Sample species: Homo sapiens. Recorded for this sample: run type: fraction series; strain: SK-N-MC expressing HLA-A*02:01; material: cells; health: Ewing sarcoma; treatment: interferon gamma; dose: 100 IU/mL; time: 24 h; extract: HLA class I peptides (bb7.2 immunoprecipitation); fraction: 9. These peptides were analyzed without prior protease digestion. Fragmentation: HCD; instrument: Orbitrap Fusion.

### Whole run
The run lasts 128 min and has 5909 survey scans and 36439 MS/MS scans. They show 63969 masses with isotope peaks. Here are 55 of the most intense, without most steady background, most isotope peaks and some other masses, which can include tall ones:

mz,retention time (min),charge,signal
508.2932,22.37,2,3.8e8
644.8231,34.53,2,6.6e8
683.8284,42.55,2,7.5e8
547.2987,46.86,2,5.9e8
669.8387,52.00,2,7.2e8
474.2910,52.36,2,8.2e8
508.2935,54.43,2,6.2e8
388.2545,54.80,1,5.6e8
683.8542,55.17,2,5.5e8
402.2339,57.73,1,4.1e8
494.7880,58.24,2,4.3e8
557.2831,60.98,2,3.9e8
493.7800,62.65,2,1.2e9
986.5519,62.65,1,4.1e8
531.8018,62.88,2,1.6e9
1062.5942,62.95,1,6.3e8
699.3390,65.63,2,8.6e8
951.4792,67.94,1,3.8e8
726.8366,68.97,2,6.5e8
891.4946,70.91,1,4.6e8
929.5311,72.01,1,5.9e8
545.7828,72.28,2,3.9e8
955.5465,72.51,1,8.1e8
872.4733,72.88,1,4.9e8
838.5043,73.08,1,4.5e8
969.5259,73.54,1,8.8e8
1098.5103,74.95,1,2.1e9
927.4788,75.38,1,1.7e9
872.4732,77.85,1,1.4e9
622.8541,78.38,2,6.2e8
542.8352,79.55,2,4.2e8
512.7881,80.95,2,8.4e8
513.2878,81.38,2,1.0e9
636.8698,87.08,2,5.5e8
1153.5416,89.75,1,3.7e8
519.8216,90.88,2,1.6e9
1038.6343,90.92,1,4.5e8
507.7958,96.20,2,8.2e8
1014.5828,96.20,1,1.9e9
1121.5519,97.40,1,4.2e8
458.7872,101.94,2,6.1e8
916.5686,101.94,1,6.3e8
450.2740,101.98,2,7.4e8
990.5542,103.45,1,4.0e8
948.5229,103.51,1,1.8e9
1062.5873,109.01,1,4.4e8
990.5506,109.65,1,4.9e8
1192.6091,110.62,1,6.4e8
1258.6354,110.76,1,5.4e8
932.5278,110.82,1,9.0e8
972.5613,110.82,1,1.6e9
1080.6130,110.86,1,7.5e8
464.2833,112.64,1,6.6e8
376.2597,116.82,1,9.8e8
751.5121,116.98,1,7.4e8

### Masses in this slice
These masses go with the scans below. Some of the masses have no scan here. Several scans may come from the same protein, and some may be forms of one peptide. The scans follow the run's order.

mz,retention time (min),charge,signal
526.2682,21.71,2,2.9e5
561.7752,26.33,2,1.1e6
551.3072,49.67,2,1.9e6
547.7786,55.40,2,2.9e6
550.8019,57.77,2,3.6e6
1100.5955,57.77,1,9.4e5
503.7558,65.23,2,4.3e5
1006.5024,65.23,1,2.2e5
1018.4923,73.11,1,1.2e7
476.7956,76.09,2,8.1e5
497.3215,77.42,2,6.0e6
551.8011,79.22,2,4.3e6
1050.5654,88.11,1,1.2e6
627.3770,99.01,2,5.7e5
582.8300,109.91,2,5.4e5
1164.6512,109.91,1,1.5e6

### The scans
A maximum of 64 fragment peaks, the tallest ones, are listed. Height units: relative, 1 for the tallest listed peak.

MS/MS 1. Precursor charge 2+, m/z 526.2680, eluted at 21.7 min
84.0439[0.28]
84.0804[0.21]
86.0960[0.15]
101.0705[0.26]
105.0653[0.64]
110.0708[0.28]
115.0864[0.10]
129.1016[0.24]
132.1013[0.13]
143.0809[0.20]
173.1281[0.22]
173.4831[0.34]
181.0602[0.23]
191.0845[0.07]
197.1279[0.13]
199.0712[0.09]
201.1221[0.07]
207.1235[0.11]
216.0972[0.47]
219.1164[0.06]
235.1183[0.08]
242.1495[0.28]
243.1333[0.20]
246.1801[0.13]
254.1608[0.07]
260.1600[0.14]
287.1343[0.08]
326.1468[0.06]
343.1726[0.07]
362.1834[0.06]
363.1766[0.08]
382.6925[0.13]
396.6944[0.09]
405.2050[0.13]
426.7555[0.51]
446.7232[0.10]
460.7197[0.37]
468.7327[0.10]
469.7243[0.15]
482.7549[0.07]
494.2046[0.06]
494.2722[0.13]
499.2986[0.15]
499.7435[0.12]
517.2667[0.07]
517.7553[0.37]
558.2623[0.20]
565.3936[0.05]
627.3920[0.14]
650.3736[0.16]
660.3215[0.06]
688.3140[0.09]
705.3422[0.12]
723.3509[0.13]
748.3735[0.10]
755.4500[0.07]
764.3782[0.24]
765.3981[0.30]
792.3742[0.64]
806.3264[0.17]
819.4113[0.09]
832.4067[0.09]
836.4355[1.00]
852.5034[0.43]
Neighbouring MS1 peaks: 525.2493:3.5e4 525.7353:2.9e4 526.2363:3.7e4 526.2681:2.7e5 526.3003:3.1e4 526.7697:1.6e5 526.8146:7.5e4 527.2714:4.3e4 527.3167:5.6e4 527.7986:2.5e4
Possible peptides:
  SQADRPHQL 0.99
Assigned peaks: 836.4355 -> y7+; 792.3742 -> b7+; 216.0972 -> b2+; 517.7553 -> precursor-NH3++; 460.7197 -> b8++; 765.3981 -> y6+; 84.0439 -> imm. Q-NH3; 242.1495 -> y2-H2O+; 110.0708 -> imm. H; 101.0705 -> imm. Q; 764.3782 -> a7+; 243.1333 -> y2-NH3+; 558.2623 -> b5+; 650.3736 -> y5+; 86.0960 -> imm. L/I; 260.1600 -> y2+; 494.2722 -> y4+; 132.1013 -> y1+; 207.1235 -> PH-CO internal; 748.3735 -> y6-NH3+; 819.4113 -> y7-NH3+; 199.0712 -> b2-NH3+; 396.6944 -> b7++; 235.1183 -> PH internal; 363.1766 -> PHQ internal; 287.1343 -> b3+; 343.1726 -> ADR internal; 482.7549 -> y8++; 517.2667 -> precursor-H2O++; 254.1608 -> RP internal

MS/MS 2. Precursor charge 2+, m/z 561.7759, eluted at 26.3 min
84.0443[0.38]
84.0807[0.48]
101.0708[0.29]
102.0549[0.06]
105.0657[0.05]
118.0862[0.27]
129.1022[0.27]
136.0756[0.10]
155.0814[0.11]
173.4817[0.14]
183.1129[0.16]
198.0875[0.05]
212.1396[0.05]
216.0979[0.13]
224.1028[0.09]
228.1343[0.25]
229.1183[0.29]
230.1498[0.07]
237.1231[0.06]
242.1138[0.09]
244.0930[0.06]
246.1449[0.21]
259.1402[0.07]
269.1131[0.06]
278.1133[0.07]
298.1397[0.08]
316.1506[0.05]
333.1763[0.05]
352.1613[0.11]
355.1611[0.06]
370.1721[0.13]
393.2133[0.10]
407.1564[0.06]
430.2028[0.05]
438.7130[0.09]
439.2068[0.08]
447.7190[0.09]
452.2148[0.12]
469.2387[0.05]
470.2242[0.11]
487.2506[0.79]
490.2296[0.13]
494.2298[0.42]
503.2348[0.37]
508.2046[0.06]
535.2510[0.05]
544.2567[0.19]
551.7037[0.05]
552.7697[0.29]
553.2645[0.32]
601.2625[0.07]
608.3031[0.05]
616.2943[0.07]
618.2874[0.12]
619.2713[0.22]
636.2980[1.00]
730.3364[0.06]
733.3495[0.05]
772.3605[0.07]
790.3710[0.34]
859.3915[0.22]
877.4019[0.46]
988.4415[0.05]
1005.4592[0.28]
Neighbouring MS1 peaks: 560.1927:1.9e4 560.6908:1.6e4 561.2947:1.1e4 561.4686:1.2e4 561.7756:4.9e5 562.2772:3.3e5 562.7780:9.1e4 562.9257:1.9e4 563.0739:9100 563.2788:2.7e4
Possible peptides:
  KTYNEPGSQV 0.99
Assigned peaks: 636.2980 -> b5+; 487.2506 -> y5+; 84.0807 -> imm. K-NH3; 877.4019 -> b8+; 494.2298 -> b9-H2O++; 84.0443 -> imm. E-H2O; 503.2348 -> b9++; 790.3710 -> b7+; 553.2645 -> precursor-NH3++; 552.7697 -> precursor-H2O++; 101.0708 -> imm. Q; 229.1183 -> y2-NH3+; 1005.4592 -> b9+; 118.0862 -> y1+; 228.1343 -> y2-H2O+; 619.2713 -> b5-NH3+; 859.3915 -> b8-H2O+; 246.1449 -> y2+; 490.2296 -> b4-NH3+; 370.1721 -> PGSQ internal; 216.0979 -> SQ internal; 618.2874 -> b5-H2O+; 155.0814 -> PG internal; 470.2242 -> y5-NH3+; 393.2133 -> b3+; 136.0756 -> imm. Y; 224.1028 -> PGS-H2O internal; 242.1138 -> PGS internal; 439.2068 -> b8++; 278.1133 -> YN internal; 616.2943 -> y6+; 230.1498 -> b2+; 772.3605 -> b7-H2O+; 244.0930 -> NE internal; 407.1564 -> YNE internal; 730.3364 -> y7+; 102.0549 -> imm. E; 508.2046 -> TYNE internal; 430.2028 -> b8-H2O++; 316.1506 -> y3-NH3+; 333.1763 -> y3+; 198.0875 -> SQ-H2O internal; 608.3031 -> a5+; 733.3495 -> b6+; 212.1396 -> b2-H2O+; 988.4415 -> b9-NH3+; 469.2387 -> y5-H2O+

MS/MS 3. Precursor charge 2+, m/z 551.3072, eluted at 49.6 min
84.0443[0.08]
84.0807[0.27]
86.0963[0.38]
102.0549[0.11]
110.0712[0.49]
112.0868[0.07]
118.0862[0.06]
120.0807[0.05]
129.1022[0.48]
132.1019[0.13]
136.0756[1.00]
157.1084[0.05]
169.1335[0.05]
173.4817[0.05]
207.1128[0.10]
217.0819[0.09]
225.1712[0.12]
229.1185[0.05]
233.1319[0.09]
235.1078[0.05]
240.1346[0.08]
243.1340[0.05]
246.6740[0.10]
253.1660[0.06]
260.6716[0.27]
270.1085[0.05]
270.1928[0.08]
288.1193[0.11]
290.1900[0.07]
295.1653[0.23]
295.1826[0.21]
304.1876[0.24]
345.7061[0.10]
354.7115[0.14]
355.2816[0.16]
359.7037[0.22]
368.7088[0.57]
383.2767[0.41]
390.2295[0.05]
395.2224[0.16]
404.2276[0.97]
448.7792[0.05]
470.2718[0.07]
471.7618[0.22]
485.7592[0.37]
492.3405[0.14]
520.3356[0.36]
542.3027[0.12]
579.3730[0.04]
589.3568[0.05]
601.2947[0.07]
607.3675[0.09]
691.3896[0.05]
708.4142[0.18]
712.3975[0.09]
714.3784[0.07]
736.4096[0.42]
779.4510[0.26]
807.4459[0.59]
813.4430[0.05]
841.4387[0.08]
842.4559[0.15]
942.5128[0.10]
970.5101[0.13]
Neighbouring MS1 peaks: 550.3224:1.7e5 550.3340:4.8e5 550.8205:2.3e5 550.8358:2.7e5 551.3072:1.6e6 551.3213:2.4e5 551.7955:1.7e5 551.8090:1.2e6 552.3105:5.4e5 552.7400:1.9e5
Possible peptides:
  RLLHSEAYL 0.99
Assigned peaks: 136.0756 -> imm. Y; 404.2276 -> b7++; 807.4459 -> b7+; 368.7088 -> b6++; 110.0712 -> imm. H; 736.4096 -> b6+; 383.2767 -> b3+; 86.0963 -> imm. L/I; 485.7592 -> b8++; 520.3356 -> b4+; 260.6716 -> b4++; 779.4510 -> a7+; 304.1876 -> b5++; 295.1653 -> y2+; 359.7037 -> b6-H2O++; 295.1826 -> b5-H2O++; 708.4142 -> a6+; 395.2224 -> b7-H2O++; 355.2816 -> a3+; 492.3405 -> a4+; 132.1019 -> y1+; 970.5101 -> b8+; 542.3027 -> precursor-H2O++; 288.1193 -> SEA internal; 102.0549 -> imm. E; 942.5128 -> a8+; 207.1128 -> AY-CO internal; 607.3675 -> b5+; 217.0819 -> SE internal; 84.0443 -> imm. E-H2O; 270.1928 -> b2+; 112.0868 -> imm. R-NH3; 253.1660 -> b2-NH3+; 235.1078 -> AY internal; 270.1085 -> SEA-H2O internal; 589.3568 -> b5-H2O+; 579.3730 -> a5+

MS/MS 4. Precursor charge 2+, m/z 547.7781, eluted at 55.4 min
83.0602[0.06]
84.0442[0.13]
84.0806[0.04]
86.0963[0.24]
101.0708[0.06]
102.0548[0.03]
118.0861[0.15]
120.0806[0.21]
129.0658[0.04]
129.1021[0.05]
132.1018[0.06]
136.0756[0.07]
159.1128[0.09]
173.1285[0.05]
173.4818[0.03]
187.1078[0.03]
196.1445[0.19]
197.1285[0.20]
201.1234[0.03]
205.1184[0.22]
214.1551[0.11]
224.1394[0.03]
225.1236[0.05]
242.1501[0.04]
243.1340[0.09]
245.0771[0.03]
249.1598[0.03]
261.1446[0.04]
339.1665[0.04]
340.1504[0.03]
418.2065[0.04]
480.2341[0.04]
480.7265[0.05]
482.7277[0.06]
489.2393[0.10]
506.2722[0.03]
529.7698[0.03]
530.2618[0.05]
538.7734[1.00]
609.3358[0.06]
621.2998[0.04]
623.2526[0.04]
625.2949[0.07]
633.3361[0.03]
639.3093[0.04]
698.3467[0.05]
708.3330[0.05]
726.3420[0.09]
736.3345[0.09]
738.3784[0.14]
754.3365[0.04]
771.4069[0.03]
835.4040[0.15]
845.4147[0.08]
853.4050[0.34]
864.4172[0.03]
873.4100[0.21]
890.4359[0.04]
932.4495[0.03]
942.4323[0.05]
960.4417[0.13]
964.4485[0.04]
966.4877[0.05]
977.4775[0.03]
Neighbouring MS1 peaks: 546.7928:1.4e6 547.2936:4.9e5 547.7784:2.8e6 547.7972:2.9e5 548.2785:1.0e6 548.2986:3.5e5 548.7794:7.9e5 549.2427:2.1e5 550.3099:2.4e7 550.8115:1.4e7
Possible peptides:
  QLDERTFSV 0.99
Assigned peaks: 538.7734 -> precursor-H2O++; 853.4050 -> y7+; 86.0963 -> imm. L/I; 205.1184 -> y2+; 873.4100 -> b7-NH3+; 120.0806 -> imm. F; 118.0861 -> y1+; 738.3784 -> y6+; 960.4417 -> b8-NH3+; 84.0442 -> imm. E-H2O; 214.1551 -> a2+; 489.2393 -> b8++; 726.3420 -> b6-NH3+; 625.2949 -> b5-NH3+; 101.0708 -> a1+; 609.3358 -> y5+; 480.7265 -> b8-NH3++; 966.4877 -> y8+; 225.1236 -> b2-NH3+; 339.1665 -> b3-H2O+; 890.4359 -> b7+; 480.2341 -> b8-H2O++; 242.1501 -> b2+; 187.1078 -> y2-H2O+; 224.1394 -> b2-H2O+; 245.0771 -> DE internal; 102.0548 -> imm. E; 340.1504 -> b3-NH3+; 977.4775 -> b8+

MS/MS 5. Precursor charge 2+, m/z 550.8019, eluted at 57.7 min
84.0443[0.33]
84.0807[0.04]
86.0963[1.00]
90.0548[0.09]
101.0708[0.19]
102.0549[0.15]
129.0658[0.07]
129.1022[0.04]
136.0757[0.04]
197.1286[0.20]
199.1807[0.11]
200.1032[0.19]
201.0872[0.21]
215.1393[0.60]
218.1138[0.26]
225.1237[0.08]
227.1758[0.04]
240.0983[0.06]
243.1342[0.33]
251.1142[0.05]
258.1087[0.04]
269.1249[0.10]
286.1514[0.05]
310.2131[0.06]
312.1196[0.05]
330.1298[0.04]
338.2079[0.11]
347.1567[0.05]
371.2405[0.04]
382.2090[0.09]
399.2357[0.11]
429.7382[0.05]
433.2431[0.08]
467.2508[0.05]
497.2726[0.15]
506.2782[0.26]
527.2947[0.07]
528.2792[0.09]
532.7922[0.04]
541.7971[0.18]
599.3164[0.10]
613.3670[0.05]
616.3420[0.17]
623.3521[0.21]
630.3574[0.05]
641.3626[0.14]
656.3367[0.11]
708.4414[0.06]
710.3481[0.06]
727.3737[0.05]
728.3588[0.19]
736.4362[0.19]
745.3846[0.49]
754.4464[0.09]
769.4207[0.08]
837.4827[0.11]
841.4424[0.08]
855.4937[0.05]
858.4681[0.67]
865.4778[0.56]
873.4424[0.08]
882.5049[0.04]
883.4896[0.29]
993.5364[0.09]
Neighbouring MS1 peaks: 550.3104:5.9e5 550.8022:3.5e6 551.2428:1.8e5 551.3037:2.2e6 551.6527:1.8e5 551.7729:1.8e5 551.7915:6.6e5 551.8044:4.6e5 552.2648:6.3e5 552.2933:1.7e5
Possible peptides:
  ELIERLEQA 0.99
Assigned peaks: 86.0963 -> imm. L/I; 858.4681 -> y7+; 215.1393 -> a2+; 865.4778 -> b7-H2O+; 745.3846 -> y6+; 243.1342 -> b2+; 84.0443 -> imm. E-H2O; 883.4896 -> b7+; 506.2782 -> b8++; 218.1138 -> y2+; 201.0872 -> y2-NH3+; 623.3521 -> b5-H2O+; 200.1032 -> y2-H2O+; 728.3588 -> y6-NH3+; 736.4362 -> b6-H2O+; 101.0708 -> imm. Q; 541.7971 -> precursor-H2O++; 616.3420 -> y5+; 497.2726 -> b8-H2O++; 102.0549 -> a1+; 641.3626 -> b5+; 338.2079 -> b3-H2O+; 199.1807 -> LI-CO internal; 399.2357 -> IER internal; 599.3164 -> y5-NH3+; 993.5364 -> b8-H2O+; 90.0548 -> y1+; 528.2792 -> ERLE internal; 754.4464 -> b6+; 841.4424 -> y7-NH3+; 225.1237 -> b2-H2O+; 433.2431 -> b7-H2O++; 527.2947 -> RLEQ internal; 240.0983 -> EQ-H2O internal; 429.7382 -> y7++; 727.3737 -> y6-H2O+; 855.4937 -> a7+; 613.3670 -> a5+; 467.2508 -> b4-H2O+; 347.1567 -> y3+; 286.1514 -> ER internal; 330.1298 -> y3-NH3+; 227.1758 -> LI internal; 258.1087 -> EQ internal

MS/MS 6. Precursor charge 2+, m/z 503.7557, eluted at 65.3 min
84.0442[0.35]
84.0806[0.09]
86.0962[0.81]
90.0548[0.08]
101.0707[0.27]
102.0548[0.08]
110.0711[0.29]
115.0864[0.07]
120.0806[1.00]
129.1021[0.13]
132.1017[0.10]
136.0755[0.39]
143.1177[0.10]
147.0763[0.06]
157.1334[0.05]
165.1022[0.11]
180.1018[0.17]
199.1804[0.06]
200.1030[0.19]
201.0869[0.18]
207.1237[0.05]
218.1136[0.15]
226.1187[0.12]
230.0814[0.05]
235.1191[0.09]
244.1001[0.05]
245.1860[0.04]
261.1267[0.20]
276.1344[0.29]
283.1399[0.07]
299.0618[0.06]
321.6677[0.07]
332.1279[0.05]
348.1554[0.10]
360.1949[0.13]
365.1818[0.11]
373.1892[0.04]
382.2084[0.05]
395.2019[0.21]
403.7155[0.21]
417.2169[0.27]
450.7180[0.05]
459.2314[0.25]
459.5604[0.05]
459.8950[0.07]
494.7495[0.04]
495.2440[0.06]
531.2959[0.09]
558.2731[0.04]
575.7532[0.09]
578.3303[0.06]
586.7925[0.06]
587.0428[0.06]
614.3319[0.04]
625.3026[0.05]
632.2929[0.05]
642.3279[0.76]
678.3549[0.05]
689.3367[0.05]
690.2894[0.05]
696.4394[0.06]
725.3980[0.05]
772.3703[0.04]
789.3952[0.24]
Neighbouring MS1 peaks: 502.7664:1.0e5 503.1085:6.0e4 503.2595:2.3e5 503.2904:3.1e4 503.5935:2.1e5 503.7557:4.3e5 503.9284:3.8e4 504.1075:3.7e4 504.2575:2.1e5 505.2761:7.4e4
Possible peptides:
  IM(ox)VGPQFQA 0.99
Assigned peaks: 120.0806 -> imm. F; 86.0962 -> imm. L/I; 642.3279 -> b6+; 84.0442 -> imm. Q-NH3; 276.1344 -> QF internal; 417.2169 -> b4+; 101.0707 -> imm. Q; 789.3952 -> b7+; 261.1267 -> b2+; 200.1030 -> y2-H2O+; 201.0869 -> y2-NH3+; 218.1136 -> y2+; 360.1949 -> b3+; 226.1187 -> PQ internal; 365.1818 -> y3+; 348.1554 -> y3-NH3+; 90.0548 -> y1+; 283.1399 -> GPQ internal; 495.2440 -> precursor-NH3++; 578.3303 -> b6-CH4SO+; 382.2084 -> VGPQ internal; 725.3980 -> b7-CH4SO+; 625.3026 -> b6-NH3+; 772.3703 -> b7-NH3+; 494.7495 -> precursor-H2O++; 373.1892 -> PQF internal; 614.3319 -> a6+

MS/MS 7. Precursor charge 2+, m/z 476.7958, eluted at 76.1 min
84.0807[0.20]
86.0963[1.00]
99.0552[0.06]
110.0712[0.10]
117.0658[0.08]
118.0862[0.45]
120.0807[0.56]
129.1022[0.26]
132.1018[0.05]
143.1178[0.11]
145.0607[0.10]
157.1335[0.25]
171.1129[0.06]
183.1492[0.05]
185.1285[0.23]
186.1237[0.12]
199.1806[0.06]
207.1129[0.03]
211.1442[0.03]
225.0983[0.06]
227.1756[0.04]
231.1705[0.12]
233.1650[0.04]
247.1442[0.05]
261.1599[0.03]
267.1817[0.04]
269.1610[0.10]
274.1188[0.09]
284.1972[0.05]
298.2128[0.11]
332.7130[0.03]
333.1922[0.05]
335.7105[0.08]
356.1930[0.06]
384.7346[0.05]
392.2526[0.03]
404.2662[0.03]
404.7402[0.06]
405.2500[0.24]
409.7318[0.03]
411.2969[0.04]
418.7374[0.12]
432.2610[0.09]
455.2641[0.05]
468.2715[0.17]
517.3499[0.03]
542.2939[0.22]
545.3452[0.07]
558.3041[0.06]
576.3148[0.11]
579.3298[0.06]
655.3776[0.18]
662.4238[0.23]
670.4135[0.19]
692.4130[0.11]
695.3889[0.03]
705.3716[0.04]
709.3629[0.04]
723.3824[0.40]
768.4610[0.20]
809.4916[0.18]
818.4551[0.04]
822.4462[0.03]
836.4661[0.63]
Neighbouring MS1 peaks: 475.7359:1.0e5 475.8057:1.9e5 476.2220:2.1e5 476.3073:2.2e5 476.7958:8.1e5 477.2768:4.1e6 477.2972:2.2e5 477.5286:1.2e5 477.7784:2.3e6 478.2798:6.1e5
Possible peptides:
  ALLLSVSHL 0.99
Assigned peaks: 86.0963 -> imm. L/I; 157.1335 -> a2+; 185.1285 -> b2+; 542.2939 -> y5+; 768.4610 -> y7+; 655.3776 -> y6+; 298.2128 -> b3+; 110.0712 -> imm. H; 269.1610 -> y2+; 356.1930 -> y3+; 384.7346 -> y7++; 455.2641 -> y4+; 132.1018 -> y1+; 411.2969 -> b4+

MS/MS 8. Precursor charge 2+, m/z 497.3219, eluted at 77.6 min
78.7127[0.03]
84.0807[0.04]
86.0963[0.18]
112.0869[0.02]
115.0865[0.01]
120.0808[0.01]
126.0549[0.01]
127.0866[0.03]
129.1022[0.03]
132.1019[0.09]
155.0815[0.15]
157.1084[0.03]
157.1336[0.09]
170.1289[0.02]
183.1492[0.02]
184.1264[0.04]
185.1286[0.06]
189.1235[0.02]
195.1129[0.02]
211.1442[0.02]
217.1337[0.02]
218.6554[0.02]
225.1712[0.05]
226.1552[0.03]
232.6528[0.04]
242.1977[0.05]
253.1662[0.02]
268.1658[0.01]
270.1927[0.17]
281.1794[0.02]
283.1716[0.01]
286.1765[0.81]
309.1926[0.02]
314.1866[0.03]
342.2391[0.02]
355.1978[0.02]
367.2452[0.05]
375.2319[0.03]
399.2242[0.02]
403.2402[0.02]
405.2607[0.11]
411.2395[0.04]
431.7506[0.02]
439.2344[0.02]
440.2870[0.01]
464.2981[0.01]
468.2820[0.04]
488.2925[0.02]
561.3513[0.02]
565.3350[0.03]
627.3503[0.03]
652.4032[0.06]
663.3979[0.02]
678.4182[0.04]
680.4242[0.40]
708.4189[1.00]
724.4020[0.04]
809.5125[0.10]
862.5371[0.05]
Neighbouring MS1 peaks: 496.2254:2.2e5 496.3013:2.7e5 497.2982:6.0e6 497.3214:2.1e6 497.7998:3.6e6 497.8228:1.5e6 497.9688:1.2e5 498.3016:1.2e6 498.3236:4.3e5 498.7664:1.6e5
Possible peptides:
  ALPKELPLI 0.30
Assigned peaks: 86.0963 -> imm. L/I; 405.2607 -> y7++; 809.5125 -> y7+; 157.1336 -> a2+; 132.1019 -> y1+; 652.4032 -> b6+; 185.1286 -> b2+; 862.5371 -> b8+; 84.0807 -> imm. K-NH3; 375.2319 -> b7++; 342.2391 -> y3+
Probable co-eluting peptide: RLPPPFPGL, 2+, precursor 497.30. Ions: 189.1235 -> y2+; 270.1927 -> b2+; 286.1765 -> y3+; 367.2452 -> b3+; 464.2981 -> b4+; 561.3513 -> b5+; 627.3503 -> y6+; 708.4189 -> b6+; 724.4020 -> y7+

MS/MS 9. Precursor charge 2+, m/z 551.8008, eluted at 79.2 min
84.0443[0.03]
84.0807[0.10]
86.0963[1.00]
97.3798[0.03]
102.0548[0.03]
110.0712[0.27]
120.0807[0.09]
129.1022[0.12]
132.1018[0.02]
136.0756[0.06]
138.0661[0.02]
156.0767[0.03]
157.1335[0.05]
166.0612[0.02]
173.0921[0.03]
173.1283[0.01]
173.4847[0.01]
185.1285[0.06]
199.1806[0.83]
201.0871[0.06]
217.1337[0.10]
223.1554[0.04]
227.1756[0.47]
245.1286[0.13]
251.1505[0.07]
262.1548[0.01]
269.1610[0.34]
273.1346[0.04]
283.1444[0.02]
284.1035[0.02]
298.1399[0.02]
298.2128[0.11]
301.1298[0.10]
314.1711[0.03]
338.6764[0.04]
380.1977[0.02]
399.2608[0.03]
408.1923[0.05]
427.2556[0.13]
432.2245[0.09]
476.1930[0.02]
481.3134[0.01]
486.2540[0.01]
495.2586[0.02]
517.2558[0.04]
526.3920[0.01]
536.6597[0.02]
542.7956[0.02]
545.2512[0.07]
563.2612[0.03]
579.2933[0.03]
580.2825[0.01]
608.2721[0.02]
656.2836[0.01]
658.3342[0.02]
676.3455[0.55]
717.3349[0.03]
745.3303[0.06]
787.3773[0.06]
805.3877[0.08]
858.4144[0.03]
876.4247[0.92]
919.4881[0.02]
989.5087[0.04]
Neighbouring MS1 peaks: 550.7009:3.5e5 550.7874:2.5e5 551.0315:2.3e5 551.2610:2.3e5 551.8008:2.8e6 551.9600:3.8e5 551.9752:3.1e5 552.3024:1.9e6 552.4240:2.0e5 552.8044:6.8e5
Possible peptides:
  LIAEPFYHL 0.99
Assigned peaks: 86.0963 -> imm. L/I; 876.4247 -> y7+; 199.1806 -> a2+; 676.3455 -> y5+; 227.1756 -> b2+; 269.1610 -> y2+; 110.0712 -> imm. H; 427.2556 -> b4+; 245.1286 -> PF internal; 298.2128 -> b3+; 217.1337 -> PF-CO internal; 301.1298 -> YH internal; 432.2245 -> y3+; 120.0807 -> imm. F; 805.3877 -> y6+; 251.1505 -> y2-H2O+; 545.2512 -> PFYH internal; 787.3773 -> y6-H2O+; 136.0756 -> imm. Y; 201.0871 -> AE internal; 185.1285 -> IA internal; 408.1923 -> PFY internal; 157.1335 -> IA-CO internal; 338.6764 -> y5++; 273.1346 -> YH-CO internal; 989.5087 -> y8+; 173.0921 -> AE-CO internal; 858.4144 -> y7-H2O+; 579.2933 -> y4+; 314.1711 -> IAE internal; 84.0443 -> imm. E-H2O; 399.2608 -> a4+; 102.0548 -> imm. E; 132.1018 -> y1+; 298.1399 -> AEP internal; 495.2586 -> y8++; 542.7956 -> precursor-H2O++; 486.2540 -> b8++

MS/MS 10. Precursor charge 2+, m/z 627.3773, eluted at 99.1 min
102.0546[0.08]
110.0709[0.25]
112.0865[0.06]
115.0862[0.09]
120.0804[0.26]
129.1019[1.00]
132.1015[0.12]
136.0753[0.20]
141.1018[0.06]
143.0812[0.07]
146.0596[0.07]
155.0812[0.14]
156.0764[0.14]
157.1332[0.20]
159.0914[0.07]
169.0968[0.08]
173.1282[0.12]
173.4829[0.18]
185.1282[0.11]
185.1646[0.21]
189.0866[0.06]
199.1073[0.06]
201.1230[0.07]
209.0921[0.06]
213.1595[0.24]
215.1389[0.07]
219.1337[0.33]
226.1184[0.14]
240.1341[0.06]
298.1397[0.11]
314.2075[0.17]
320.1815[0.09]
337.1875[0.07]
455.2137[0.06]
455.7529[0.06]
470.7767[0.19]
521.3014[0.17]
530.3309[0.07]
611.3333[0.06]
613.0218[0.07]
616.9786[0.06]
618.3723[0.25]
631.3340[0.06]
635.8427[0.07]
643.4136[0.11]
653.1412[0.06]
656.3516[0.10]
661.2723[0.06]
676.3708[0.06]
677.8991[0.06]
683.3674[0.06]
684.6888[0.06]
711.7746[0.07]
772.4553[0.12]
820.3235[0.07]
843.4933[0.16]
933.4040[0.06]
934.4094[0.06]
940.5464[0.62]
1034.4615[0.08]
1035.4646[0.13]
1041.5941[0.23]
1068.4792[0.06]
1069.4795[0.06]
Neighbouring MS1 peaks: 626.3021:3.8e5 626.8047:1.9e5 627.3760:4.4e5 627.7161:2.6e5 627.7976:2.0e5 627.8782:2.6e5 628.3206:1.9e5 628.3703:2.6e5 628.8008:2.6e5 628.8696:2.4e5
Possible peptides:
  VLTPAELIERL 0.99
Assigned peaks: 940.5464 -> y8+; 618.3723 -> precursor-H2O++; 213.1595 -> b2+; 1041.5941 -> y9+; 185.1646 -> a2+; 470.7767 -> y8++; 314.2075 -> b3+; 521.3014 -> y9++; 843.4933 -> y7+; 132.1015 -> y1+; 772.4553 -> y6+; 643.4136 -> y5+; 298.1397 -> PAE internal; 102.0546 -> imm. E; 530.3309 -> y4+; 112.0865 -> imm. R-NH3

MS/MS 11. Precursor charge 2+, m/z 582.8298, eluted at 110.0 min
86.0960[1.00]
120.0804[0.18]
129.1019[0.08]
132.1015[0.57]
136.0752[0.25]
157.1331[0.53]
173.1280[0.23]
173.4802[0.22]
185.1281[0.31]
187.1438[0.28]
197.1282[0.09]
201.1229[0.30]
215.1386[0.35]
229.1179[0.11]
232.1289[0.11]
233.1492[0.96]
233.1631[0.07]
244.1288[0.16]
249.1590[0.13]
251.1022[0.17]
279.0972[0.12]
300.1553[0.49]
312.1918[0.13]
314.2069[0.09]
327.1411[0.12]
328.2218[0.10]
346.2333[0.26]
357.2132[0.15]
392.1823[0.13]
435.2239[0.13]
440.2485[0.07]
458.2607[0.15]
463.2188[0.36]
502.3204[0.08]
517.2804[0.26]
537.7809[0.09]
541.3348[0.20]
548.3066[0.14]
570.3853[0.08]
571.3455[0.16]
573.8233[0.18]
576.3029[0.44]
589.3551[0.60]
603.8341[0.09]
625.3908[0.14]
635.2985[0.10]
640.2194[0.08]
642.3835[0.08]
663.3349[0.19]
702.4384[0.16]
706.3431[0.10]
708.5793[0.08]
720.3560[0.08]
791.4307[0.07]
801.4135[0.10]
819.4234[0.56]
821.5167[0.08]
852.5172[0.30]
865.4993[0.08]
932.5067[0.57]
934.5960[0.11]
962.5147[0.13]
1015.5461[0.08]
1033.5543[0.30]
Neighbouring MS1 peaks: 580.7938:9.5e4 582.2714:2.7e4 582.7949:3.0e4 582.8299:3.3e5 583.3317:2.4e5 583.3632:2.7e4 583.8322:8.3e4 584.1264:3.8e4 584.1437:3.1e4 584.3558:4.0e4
Possible peptides:
  ALDYISGVLTL 0.99
Assigned peaks: 86.0960 -> imm. L/I; 233.1492 -> y2+; 589.3551 -> y6+; 932.5067 -> b9+; 132.1015 -> y1+; 819.4234 -> b8+; 157.1331 -> a2+; 300.1553 -> b3+; 576.3029 -> b5+; 463.2188 -> b4+; 215.1386 -> y2-H2O+; 185.1281 -> b2+; 201.1229 -> IS internal; 1033.5543 -> b10+; 346.2333 -> y3+; 136.0752 -> imm. Y; 173.1280 -> IS-CO internal; 663.3349 -> b6+; 573.8233 -> precursor-H2O++; 251.1022 -> DY-CO internal; 571.3455 -> y6-H2O+; 244.1288 -> SGV internal; 702.4384 -> y7+; 357.2132 -> ISGV internal; 548.3066 -> a5+; 962.5147 -> y9-H2O+; 435.2239 -> a4+; 392.1823 -> LDY internal; 279.0972 -> DY internal; 229.1179 -> LD internal; 328.2218 -> y3-H2O+; 801.4135 -> b8-H2O+; 314.2069 -> VLT internal; 502.3204 -> y5+; 1015.5461 -> b10-H2O+; 720.3560 -> b7+; 865.4993 -> y8+; 791.4307 -> a8+

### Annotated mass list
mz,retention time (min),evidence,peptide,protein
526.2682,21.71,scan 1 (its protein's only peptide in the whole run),SQADRPHQL,SF3B4 (rests on one peptide)
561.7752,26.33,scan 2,KTYNEPGSQV,PBRM1
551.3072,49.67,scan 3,RLLHSEAYL,PBRM1
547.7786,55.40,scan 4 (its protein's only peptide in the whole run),QLDERTFSV,GLDN (rests on one peptide)
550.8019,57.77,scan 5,ELIERLEQA,GINS4
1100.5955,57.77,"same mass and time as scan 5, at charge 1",ELIERLEQA,GINS4
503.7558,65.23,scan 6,IM(ox)VGPQFQA,MIER2
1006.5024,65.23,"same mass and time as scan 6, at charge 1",IM(ox)VGPQFQA,MIER2
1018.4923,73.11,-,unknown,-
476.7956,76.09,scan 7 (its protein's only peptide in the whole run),ALLLSVSHL,TMEM98 (rests on one peptide)
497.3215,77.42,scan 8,ALPKELPLI (only a guess),"MIER2, if the peptide is right"
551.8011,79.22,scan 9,LIAEPFYHL,PBRM1
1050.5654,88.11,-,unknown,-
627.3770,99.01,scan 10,VLTPAELIERL,GINS4
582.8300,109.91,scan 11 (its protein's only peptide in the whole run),ALDYISGVLTL,CDH23 (rests on one peptide)
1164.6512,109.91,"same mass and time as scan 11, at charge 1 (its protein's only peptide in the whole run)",ALDYISGVLTL,CDH23 (rests on one peptide)

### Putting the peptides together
- Scans 2, 3 and 9: 3 peptides of Protein polybromo-1 (PBRM1, Q86U86). These scans cover residues 260-269, 403-411 and 1603-1611 of its 1689 residues.
- Scans 5 and 10: 2 peptides of DNA replication complex GINS protein SLD5 (GINS4, Q9BRT9). These scans cover residues 20-33 of its 223 residues.